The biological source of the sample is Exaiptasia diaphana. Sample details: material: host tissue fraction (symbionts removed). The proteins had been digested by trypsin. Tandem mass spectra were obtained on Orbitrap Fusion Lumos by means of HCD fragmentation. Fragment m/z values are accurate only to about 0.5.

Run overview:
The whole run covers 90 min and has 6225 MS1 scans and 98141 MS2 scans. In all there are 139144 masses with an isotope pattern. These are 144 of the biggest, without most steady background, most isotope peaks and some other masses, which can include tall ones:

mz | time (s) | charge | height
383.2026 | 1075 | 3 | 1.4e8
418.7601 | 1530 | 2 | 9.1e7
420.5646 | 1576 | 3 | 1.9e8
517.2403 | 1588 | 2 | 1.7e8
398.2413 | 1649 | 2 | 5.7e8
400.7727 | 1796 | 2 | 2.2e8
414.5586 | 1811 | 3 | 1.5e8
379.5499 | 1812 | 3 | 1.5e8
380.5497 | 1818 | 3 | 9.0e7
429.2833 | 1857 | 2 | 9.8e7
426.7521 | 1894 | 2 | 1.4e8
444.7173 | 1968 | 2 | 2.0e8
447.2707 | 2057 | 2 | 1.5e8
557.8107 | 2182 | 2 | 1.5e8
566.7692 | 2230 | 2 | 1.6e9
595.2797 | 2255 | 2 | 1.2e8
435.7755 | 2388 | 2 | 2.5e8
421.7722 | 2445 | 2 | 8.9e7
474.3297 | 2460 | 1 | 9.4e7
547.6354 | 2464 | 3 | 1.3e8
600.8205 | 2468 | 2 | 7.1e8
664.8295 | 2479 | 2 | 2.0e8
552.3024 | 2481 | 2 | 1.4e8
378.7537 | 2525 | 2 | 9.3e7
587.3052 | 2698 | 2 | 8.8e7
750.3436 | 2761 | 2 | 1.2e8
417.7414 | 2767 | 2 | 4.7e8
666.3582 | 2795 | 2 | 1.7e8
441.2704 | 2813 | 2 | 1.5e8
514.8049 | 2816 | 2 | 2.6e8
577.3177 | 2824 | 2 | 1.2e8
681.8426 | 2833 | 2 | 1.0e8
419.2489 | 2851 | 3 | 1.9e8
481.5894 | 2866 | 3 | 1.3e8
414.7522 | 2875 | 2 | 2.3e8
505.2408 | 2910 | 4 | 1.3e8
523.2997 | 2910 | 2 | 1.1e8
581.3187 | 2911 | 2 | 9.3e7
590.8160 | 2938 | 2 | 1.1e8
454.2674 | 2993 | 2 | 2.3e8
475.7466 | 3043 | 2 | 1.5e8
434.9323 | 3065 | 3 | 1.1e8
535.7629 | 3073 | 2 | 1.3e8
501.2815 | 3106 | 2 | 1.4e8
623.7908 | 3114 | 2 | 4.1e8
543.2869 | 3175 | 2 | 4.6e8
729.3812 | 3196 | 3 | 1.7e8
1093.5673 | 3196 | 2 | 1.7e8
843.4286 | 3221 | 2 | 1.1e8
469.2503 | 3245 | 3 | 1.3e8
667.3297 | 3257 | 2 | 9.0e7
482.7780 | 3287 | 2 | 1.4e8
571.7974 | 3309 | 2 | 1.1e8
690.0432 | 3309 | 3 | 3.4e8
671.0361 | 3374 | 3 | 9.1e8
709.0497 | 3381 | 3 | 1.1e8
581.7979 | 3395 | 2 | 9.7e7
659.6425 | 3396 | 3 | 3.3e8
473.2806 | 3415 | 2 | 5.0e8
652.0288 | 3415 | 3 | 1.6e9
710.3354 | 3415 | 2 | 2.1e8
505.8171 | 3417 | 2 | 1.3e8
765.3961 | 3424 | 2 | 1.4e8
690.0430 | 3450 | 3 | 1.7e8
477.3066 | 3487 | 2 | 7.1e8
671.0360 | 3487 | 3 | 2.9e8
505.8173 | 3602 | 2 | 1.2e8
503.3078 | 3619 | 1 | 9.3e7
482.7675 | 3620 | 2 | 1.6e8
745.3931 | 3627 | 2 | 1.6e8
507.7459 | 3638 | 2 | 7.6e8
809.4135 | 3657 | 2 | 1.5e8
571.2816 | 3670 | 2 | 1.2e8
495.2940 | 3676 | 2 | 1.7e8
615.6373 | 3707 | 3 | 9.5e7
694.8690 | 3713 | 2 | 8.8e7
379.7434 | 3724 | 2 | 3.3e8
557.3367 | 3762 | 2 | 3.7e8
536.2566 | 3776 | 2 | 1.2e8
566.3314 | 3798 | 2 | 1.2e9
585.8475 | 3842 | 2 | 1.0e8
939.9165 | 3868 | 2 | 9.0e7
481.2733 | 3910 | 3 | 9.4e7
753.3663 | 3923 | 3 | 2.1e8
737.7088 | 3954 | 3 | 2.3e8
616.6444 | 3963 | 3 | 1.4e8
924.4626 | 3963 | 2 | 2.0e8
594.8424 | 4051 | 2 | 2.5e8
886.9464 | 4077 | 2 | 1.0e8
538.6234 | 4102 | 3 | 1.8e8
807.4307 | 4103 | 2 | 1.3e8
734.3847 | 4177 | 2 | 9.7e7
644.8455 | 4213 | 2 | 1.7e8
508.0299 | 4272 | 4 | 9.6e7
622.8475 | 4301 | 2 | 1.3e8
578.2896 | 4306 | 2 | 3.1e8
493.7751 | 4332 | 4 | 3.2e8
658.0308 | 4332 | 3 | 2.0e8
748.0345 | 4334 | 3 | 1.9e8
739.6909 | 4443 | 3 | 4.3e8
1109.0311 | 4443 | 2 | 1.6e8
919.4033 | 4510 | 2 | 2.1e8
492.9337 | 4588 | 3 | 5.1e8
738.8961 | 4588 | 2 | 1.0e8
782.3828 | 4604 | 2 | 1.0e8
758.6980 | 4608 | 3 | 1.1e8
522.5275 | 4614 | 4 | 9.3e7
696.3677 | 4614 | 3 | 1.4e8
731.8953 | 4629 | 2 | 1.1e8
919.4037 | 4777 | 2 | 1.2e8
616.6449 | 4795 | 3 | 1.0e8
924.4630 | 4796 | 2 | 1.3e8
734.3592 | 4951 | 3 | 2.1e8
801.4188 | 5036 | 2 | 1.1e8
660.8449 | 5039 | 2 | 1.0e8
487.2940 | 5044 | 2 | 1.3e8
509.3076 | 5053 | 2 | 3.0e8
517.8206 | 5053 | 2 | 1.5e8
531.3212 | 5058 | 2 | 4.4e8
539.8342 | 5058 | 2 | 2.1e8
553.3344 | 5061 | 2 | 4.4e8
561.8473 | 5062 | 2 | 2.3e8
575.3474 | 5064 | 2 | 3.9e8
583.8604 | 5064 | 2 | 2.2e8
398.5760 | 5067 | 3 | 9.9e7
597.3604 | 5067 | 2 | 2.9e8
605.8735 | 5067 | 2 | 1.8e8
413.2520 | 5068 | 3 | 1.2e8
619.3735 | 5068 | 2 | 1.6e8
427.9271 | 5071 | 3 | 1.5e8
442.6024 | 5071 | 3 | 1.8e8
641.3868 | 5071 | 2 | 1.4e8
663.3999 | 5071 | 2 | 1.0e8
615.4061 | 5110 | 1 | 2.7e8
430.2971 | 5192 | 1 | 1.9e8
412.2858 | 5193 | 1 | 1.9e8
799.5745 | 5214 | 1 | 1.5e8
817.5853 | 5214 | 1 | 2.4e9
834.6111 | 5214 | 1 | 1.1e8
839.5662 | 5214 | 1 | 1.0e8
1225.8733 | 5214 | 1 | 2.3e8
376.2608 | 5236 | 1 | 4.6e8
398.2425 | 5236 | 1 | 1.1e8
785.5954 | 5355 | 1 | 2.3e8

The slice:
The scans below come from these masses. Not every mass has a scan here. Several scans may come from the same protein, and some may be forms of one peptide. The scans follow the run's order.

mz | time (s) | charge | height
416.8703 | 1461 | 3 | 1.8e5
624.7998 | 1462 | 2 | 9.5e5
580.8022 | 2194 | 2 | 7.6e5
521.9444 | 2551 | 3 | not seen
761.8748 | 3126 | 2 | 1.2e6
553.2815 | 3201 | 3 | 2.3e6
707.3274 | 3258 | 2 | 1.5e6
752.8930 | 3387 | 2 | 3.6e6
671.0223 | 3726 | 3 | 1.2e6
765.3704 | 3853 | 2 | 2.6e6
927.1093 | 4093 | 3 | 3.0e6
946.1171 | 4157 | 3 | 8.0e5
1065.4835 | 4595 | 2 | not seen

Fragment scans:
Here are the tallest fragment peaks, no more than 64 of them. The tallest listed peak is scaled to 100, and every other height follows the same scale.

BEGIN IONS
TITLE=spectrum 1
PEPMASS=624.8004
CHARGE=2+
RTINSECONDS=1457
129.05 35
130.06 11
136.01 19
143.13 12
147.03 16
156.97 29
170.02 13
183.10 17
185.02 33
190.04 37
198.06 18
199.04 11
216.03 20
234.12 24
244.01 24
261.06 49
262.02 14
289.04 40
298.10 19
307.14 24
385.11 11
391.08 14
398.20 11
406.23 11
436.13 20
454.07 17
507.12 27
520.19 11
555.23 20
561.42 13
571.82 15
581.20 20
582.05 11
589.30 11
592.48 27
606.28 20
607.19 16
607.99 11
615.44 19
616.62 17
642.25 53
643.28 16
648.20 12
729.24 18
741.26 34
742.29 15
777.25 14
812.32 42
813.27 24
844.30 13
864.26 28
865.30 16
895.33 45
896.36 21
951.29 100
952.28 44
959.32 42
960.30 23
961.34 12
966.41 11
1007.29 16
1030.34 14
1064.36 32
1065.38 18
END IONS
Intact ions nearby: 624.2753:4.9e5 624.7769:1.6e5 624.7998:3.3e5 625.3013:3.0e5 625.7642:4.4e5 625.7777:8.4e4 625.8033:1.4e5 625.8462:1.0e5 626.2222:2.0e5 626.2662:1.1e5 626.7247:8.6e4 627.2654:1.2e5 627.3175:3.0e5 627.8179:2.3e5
Assigned peaks:
y8+: 951.29
y8+ 13C: 952.28
y2-H2O+: 289.04
y1-H2O+: 129.05
b2+: 185.02
y9+: 1064.36
a2+: 156.97
y7+: 864.26
y2+: 307.14
y10++: 581.20
b3+: 298.10
b7+: 729.24
y9+ 13C: 1065.38
b5-H2O+: 454.07
y7+ 13C: 865.30
y1+: 147.03
y6+: 777.25
y5+: 648.20
y4+: 520.19
b4+: 385.11
y3+: 406.23
Sequence: SPISSEQNVC[+57.0215]K
Estimated confidence: 99%
Alternatives: none

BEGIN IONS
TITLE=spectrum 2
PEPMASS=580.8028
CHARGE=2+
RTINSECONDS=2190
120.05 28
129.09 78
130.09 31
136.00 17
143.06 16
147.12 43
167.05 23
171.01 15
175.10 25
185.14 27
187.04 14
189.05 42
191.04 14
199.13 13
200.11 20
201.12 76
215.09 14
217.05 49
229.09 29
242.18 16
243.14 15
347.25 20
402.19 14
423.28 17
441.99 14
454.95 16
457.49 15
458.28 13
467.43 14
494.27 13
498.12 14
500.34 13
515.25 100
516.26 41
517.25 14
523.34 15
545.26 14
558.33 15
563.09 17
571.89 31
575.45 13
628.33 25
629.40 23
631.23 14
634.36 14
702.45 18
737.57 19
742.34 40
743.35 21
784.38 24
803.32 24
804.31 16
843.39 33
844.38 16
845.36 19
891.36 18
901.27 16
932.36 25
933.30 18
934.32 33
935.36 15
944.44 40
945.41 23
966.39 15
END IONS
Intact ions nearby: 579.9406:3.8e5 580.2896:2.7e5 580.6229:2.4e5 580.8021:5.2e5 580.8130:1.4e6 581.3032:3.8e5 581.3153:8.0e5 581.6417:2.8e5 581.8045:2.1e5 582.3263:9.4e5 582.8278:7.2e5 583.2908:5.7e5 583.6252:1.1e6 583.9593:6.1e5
Assigned peaks:
y1-H2O+: 129.09
a2+: 201.12
y1+: 147.12
p-H2O++: 571.89
b2+: 229.09
y8+: 932.36
y7+: 803.32
y6+: 702.45
y8+ 13C: 933.30
imm(Y): 136.00
y2-H2O+: 242.18
b8+: 901.27
y7+ 13C: 804.31
y9++: 523.34
y5+: 631.23
y7++: 402.19
y4+: 494.27
Sequence: DLETAHYAIK
Estimated confidence: 99%
Alternatives: none

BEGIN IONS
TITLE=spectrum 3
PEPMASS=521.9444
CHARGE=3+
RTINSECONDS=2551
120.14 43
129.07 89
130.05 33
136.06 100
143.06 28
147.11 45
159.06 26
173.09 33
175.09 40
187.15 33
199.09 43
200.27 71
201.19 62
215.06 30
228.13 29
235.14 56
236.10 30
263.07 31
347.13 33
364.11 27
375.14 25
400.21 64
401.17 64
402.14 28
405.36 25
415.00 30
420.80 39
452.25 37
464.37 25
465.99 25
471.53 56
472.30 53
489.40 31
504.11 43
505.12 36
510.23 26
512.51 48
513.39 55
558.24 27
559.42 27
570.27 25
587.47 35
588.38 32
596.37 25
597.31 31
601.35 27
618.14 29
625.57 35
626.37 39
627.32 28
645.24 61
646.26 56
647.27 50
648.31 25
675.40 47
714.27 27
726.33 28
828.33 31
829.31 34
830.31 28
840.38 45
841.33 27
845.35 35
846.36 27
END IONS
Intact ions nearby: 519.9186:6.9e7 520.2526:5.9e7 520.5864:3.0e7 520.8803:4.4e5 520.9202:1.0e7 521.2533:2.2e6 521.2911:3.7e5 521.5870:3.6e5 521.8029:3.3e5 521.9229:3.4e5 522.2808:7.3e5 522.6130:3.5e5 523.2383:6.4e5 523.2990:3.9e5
Assigned peaks:
imm(Y): 136.06
y1-H2O+: 129.07
y12++: 675.40
y7+: 840.38
y1+: 147.11
imm(F): 120.14
b10++: 504.11
y7++: 420.80
b6+: 587.47
a2+: 187.15
y8++: 489.40
b2+: 215.06
y13++: 726.33
a6+: 559.42
y4+: 558.24
y7+ 13C: 841.33
Sequence: LTVTATHANPTFYK
Estimated confidence: 80%
Alternatives: none

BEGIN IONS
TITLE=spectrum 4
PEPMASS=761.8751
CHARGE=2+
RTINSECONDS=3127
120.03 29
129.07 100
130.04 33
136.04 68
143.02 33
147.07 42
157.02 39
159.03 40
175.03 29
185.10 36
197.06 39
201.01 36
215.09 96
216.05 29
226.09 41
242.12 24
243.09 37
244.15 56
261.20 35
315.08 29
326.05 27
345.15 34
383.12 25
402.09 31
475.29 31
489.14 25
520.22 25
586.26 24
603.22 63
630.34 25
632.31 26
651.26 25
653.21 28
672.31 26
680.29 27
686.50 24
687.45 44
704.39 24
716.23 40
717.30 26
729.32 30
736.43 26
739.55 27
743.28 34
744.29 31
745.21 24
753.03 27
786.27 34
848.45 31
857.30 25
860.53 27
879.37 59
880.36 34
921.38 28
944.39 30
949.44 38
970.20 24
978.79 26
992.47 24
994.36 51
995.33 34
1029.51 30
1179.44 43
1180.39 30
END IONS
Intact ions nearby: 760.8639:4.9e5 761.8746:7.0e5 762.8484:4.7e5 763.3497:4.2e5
Assigned peaks:
y1-H2O+: 129.07
a2+: 215.09
imm(Y): 136.04
y5+: 603.22
y7+: 879.37
y8+: 994.36
y10+: 1179.44
y1+: 147.07
y6+: 716.23
b2+: 243.09
y2+: 261.20
y8+ 13C: 995.33
y7+ 13C: 880.36
y10+ 13C: 1180.39
b3-H2O+: 326.05
p-H2O++: 753.03
y4+: 489.14
b4-H2O+: 383.12
y5-NH3+: 586.26
Sequence: EITGQDYINEVNK
Estimated confidence: 99%
Alternatives: none

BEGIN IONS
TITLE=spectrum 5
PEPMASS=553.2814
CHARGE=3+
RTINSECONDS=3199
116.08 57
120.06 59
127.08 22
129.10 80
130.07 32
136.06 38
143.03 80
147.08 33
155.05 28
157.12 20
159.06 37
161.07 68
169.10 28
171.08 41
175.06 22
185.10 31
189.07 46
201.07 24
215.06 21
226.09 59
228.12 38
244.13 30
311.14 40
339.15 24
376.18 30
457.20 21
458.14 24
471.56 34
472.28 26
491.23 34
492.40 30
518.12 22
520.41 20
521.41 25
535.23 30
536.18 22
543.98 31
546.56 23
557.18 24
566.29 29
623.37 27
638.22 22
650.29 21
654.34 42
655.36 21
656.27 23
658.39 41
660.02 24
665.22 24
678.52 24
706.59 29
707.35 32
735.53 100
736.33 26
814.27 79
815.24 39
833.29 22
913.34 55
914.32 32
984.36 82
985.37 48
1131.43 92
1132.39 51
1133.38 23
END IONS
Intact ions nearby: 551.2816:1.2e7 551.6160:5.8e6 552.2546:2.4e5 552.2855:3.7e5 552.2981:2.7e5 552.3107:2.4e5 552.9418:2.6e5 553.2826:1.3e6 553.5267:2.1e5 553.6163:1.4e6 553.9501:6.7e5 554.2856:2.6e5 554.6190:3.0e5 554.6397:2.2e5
Assigned peaks:
y13++: 735.53
y9+: 1131.43
y8+: 984.36
y6+: 814.27
a2+: 161.07
imm(F): 120.06
y7+: 913.34
y9+ 13C: 1132.39
y8+ 13C: 985.37
b2+: 189.07
y5+: 654.34
y11++: 658.39
y6+ 13C: 815.24
imm(Y): 136.06
y4+: 491.23
y12+++: 471.56
y1+: 147.08
y7+ 13C: 914.32
y12++: 707.35
y3+: 376.18
y9++: 566.29
y9-H2O++: 557.18
b7-H2O+: 656.27
y5+ 13C: 655.36
y7++: 457.20
Sequence: STGPALFAVC[+57.0215]YDTKK
Estimated confidence: 99%
Alternatives: none

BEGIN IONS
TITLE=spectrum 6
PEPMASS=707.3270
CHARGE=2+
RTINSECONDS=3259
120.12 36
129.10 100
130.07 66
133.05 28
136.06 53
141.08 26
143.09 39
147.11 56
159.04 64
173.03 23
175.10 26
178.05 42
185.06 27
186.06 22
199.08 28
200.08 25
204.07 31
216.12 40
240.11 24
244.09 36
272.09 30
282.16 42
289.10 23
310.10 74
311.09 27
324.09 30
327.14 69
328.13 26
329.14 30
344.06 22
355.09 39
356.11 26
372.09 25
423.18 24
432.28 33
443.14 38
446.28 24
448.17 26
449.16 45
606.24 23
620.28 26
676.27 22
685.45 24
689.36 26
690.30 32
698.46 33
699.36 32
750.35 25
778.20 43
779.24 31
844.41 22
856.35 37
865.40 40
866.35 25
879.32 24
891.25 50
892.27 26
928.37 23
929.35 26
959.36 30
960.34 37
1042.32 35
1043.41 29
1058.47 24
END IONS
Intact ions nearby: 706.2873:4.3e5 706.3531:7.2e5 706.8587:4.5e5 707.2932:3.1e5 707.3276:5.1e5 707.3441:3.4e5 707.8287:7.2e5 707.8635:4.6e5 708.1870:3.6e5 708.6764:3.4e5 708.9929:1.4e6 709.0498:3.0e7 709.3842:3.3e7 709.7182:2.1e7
Assigned peaks: none
Sequence: unknown

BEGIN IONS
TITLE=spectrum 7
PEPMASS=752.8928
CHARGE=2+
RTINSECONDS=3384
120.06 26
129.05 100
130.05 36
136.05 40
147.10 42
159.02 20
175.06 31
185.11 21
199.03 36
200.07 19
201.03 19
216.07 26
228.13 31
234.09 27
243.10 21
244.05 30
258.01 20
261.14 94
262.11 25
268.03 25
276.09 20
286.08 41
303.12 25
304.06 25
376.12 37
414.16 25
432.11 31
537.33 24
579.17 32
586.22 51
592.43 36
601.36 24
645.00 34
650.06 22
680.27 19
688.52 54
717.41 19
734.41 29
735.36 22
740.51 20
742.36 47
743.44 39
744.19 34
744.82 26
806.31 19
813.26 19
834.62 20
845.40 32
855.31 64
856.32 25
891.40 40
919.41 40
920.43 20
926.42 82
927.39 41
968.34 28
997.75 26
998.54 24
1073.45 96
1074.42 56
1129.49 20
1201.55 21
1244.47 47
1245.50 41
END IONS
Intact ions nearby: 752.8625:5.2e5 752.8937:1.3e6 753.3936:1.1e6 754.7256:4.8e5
Assigned peaks:
y1-H2O+: 129.05
y10+: 1073.45
y3+: 261.14
y9+: 926.42
y8+: 855.31
y10+ 13C: 1074.42
y13++: 688.52
y6+: 586.22
b11+: 1244.47
y7+: 742.36
y1+: 147.10
b3-H2O+: 286.08
b11+ 13C: 1245.50
y9+ 13C: 927.39
b8+: 919.41
y4+: 376.12
b2-H2O+: 199.03
y12++: 645.00
b5+: 579.17
b4+: 432.11
p-NH3++: 744.82
imm(F): 120.06
b3+: 304.06
y8+ 13C: 856.32
b4-H2O+: 414.16
y10++: 537.33
y11++: 601.36
y11+: 1201.55
y3-H2O+: 243.10
b8+ 13C: 920.43
b10+: 1129.49
a3+: 276.09
Sequence: [+42.0106]-SSSQFALRPIDGGK
Estimated confidence: 99%
Alternatives: none

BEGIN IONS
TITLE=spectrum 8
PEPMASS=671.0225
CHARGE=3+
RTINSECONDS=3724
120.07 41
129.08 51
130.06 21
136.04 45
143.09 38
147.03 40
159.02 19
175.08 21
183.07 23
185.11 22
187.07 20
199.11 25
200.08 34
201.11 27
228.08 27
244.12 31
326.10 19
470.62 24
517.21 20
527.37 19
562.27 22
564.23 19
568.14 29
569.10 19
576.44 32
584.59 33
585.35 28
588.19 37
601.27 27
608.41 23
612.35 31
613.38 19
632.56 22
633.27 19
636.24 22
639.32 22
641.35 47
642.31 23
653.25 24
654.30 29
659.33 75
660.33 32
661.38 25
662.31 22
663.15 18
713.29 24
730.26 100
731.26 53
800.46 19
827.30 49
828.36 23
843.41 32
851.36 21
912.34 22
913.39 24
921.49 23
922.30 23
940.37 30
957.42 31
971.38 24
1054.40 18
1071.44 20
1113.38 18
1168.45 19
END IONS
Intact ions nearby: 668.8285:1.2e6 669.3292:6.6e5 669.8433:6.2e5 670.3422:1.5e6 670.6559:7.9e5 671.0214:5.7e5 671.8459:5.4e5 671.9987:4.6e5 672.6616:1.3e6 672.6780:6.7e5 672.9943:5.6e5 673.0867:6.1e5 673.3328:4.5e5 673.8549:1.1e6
Assigned peaks:
y8+: 730.26
y7+: 659.33
y8+ 13C: 731.26
b7+: 827.30
b11++: 641.35
imm(F): 120.07
y6+: 588.19
b10++: 584.59
y7+ 13C: 660.33
y9+: 843.41
y10+: 957.42
b5+: 612.35
b8+: 940.37
b6+: 713.29
b7+ 13C: 828.36
b8-H2O+: 922.30
y1+: 175.08
y17++: 851.36
y5+: 517.21
y11+: 1071.44
b10+: 1168.45
b9+: 1054.40
Sequence: [+57.0215]-RPPGFTNLNNLAAAEVGGR
Estimated confidence: 55%
Alternatives: none

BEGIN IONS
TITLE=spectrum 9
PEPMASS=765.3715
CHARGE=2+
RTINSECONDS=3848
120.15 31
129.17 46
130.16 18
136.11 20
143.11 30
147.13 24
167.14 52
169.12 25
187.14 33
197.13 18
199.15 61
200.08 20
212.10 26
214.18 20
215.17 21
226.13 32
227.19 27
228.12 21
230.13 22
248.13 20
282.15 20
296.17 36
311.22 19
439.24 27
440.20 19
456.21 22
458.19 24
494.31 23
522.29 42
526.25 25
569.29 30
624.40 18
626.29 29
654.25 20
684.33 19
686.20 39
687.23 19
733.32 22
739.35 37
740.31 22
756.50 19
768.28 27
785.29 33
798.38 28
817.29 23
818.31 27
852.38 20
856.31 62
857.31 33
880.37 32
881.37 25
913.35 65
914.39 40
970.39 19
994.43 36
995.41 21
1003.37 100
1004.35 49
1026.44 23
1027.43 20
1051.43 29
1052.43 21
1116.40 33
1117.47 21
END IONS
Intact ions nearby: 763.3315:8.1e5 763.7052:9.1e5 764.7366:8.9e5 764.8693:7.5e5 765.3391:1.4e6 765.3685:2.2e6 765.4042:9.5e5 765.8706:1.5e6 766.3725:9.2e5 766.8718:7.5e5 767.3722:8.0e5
Against scan 5, this peptide measures about 128.09 Da lighter. Shared peaks include scan 5's y1+. Moved by the same mass: that scan's y3+ to 248.13 (y2+ here), y5+ to 526.25 (y4+ here), y6+ to 686.20 (y5+ here), y7+ to 785.29 (y6+ here), y8+ to 856.31 (y7+ here).
Assigned peaks:
y8+: 1003.37
y7+: 856.31
y5+: 686.20
y9+: 1116.40
y7+ 13C: 857.31
y6+: 785.29
imm(F): 120.15
y6-NH3+: 768.28
y4+: 526.25
y1+: 147.13
y9+ 13C: 1117.47
y2+: 248.13
imm(Y): 136.11
p-H2O++: 756.50
y5+ 13C: 687.23
Sequence: STGPALFAVC[+57.0215]YDTK
Estimated confidence: 99%
Alternatives: none

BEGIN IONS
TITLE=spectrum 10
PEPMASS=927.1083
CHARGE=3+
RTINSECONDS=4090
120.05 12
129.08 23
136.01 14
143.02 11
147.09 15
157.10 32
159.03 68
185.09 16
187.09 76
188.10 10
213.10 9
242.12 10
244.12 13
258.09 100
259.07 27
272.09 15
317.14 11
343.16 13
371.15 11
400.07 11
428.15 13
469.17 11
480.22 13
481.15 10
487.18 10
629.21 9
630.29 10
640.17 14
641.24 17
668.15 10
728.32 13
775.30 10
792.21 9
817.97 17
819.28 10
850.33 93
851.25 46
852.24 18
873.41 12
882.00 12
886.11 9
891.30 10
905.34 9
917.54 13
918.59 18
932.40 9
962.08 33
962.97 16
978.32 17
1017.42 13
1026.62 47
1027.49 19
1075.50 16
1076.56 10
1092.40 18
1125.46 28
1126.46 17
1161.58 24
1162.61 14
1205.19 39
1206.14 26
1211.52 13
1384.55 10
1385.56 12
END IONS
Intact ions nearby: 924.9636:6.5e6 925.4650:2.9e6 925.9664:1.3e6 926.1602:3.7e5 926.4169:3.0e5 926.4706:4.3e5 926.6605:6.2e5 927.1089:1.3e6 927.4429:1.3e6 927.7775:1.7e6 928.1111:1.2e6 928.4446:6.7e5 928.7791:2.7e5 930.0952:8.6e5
Assigned peaks:
b3+: 258.09
y7+: 850.33
b2+: 187.09
a2+: 159.03
y17++: 1026.62
y7+ 13C: 851.25
y21++: 1205.19
y16++: 962.08
y9+: 1125.46
y20++: 1161.58
y1-H2O+: 129.08
y8+: 978.32
y9+ 13C: 1126.46
y14++: 817.97
y1+: 147.09
imm(Y): 136.01
y5+: 640.17
a4+: 343.16
y4+: 480.22
b10+: 1017.42
b8+: 728.32
imm(F): 120.05
y15++: 882.00
b4+: 371.15
y3+: 317.14
a6+: 487.18
y12+: 1384.55
y2-H2O+: 242.12
b7+: 629.21
Sequence: SVAISGNVEC[+57.0215]QSYGSDFKPLC[+57.0215]YGLK
Estimated confidence: 99%
Alternatives: none

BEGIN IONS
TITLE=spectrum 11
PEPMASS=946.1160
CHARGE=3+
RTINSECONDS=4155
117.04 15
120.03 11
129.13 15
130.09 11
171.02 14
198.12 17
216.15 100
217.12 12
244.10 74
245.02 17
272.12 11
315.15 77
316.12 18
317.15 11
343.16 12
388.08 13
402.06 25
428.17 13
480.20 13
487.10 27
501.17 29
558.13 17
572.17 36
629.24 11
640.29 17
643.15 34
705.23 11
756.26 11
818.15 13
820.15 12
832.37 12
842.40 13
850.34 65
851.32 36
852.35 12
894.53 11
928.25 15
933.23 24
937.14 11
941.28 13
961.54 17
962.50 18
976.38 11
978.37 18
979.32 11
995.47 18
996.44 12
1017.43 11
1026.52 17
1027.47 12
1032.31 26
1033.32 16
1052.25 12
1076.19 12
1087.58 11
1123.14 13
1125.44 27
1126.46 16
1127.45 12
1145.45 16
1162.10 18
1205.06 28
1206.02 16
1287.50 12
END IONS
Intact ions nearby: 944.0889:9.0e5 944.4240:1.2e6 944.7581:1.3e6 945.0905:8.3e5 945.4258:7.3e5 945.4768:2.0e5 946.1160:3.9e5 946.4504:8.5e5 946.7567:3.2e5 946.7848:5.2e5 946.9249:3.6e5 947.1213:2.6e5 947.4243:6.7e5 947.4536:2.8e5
Compared with scan 10, the neutral mass is about 57.02 Da heavier. The peaks in common include that scan's y4+, y5+, y7+, y8+, y9+, y14++, y17++ and y21++. Moved by the same mass: scan 10's b2+ to 244.10, b3+ to 315.15, b4+ to 428.17.
Assigned peaks:
a2+: 216.15
b3+: 315.15
b2+: 244.10
y7+: 850.34
b6+: 572.17
y7+ 13C: 851.32
y21++: 1205.06
y9+: 1125.44
y8+: 978.37
y17++: 1026.52
y5+: 640.29
y9+ 13C: 1126.46
a1+: 117.04
b4+: 428.17
y4+: 480.20
y14++: 818.15
y7-H2O+: 832.37
y18++: 1076.19
y8+ 13C: 979.32
imm(F): 120.03
Sequence: [+57.0215]-SVAISGNVEC[+57.0215]QSYGSDFKPLC[+57.0215]YGLK
Estimated confidence: 70%
Alternatives: none

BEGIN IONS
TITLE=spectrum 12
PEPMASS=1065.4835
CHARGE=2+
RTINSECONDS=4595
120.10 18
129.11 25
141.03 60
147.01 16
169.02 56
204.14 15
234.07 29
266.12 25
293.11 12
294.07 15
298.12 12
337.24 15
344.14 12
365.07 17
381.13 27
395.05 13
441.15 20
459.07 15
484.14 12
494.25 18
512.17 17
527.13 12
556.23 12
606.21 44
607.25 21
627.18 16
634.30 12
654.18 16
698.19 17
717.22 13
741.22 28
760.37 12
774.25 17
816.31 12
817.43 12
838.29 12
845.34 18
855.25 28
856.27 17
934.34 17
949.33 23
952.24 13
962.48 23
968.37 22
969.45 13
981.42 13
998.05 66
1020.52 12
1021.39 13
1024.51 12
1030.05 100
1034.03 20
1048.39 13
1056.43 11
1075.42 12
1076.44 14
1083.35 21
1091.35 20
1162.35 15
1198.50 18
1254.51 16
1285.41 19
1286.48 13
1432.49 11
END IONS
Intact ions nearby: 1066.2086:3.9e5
Assigned peaks:
y18++: 1030.05
a2+: 141.03
b2+: 169.02
y2+: 234.07
y6+: 741.22
y7+: 855.25
y3+: 381.13
y1-H2O+: 129.11
b3+: 266.12
y8+: 968.37
y9+: 1083.35
y11+: 1285.41
imm(F): 120.10
b8+: 845.34
y4+: 494.25
y10+: 1198.50
b5+: 512.17
b4+: 365.07
y7+ 13C: 856.27
b7+: 698.19
y1+: 147.01
b6+: 627.18
y5+: 654.18
a4+: 337.24
b11+: 1162.35
y8+ 13C: 969.45
y17++: 981.42
y11+ 13C: 1286.48
y7-NH3+: 838.29
a5+: 484.14
p-H2O++: 1056.43
y12+: 1432.49
Sequence: APPVM[+15.9949]DAFSDDINSC[+57.0215]LFSK
Estimated confidence: 99%
Alternatives: none

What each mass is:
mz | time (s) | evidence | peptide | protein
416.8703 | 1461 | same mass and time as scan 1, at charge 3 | SPISSEQNVC[+57.0215]K | Dolichyl-diphosphooligosaccharide--protein glycosyltransferase subunit 2 (A0A913YHZ6)
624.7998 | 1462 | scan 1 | SPISSEQNVC[+57.0215]K | Dolichyl-diphosphooligosaccharide--protein glycosyltransferase subunit 2 (A0A913YHZ6)
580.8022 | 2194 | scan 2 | DLETAHYAIK | Dolichyl-diphosphooligosaccharide--protein glycosyltransferase subunit 2 (A0A913YHZ6)
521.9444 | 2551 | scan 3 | LTVTATHANPTFYK (uncertain) | PBZ-type domain-containing protein (A0A913XU26), if the peptide is right
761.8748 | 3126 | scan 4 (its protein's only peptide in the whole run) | EITGQDYINEVNK | Phosducin domain-containing protein (A0A913X168) (rests on one peptide)
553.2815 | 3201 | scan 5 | STGPALFAVC[+57.0215]YDTKK | Uncharacterized protein (A0A913YGA3)
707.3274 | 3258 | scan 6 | no label | -
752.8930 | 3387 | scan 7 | [+42.0106]-SSSQFALRPIDGGK | PBZ-type domain-containing protein (A0A913XU26)
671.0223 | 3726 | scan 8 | [+57.0215]-RPPGFTNLNNLAAAEVGGR (uncertain) | Allantoate amidinohydrolase (A0A913YUL6), if the peptide is right
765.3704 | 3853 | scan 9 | STGPALFAVC[+57.0215]YDTK | Uncharacterized protein (A0A913YGA3)
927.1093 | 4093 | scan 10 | SVAISGNVEC[+57.0215]QSYGSDFKPLC[+57.0215]YGLK | Uncharacterized protein (A0A913YGA3)
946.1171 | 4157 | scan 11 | [+57.0215]-SVAISGNVEC[+57.0215]QSYGSDFKPLC[+57.0215]YGLK (uncertain) | Uncharacterized protein (A0A913YGA3), if the peptide is right
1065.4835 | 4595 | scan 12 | APPVM[+15.9949]DAFSDDINSC[+57.0215]LFSK | Uncharacterized protein (A0A913YGA3)

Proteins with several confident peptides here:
- Scans 1 and 2: 2 peptides of Dolichyl-diphosphooligosaccharide--protein glycosyltransferase subunit 2 (A0A913YHZ6). These scans cover residues 47-56 and 63-73 of its 652 residues.
- Scans 5, 9, 10 and 12: 4 peptides of Uncharacterized protein (A0A913YGA3). These scans cover residues 26-44 and 47-86 of its 318 residues. Scan 11 may belong here too.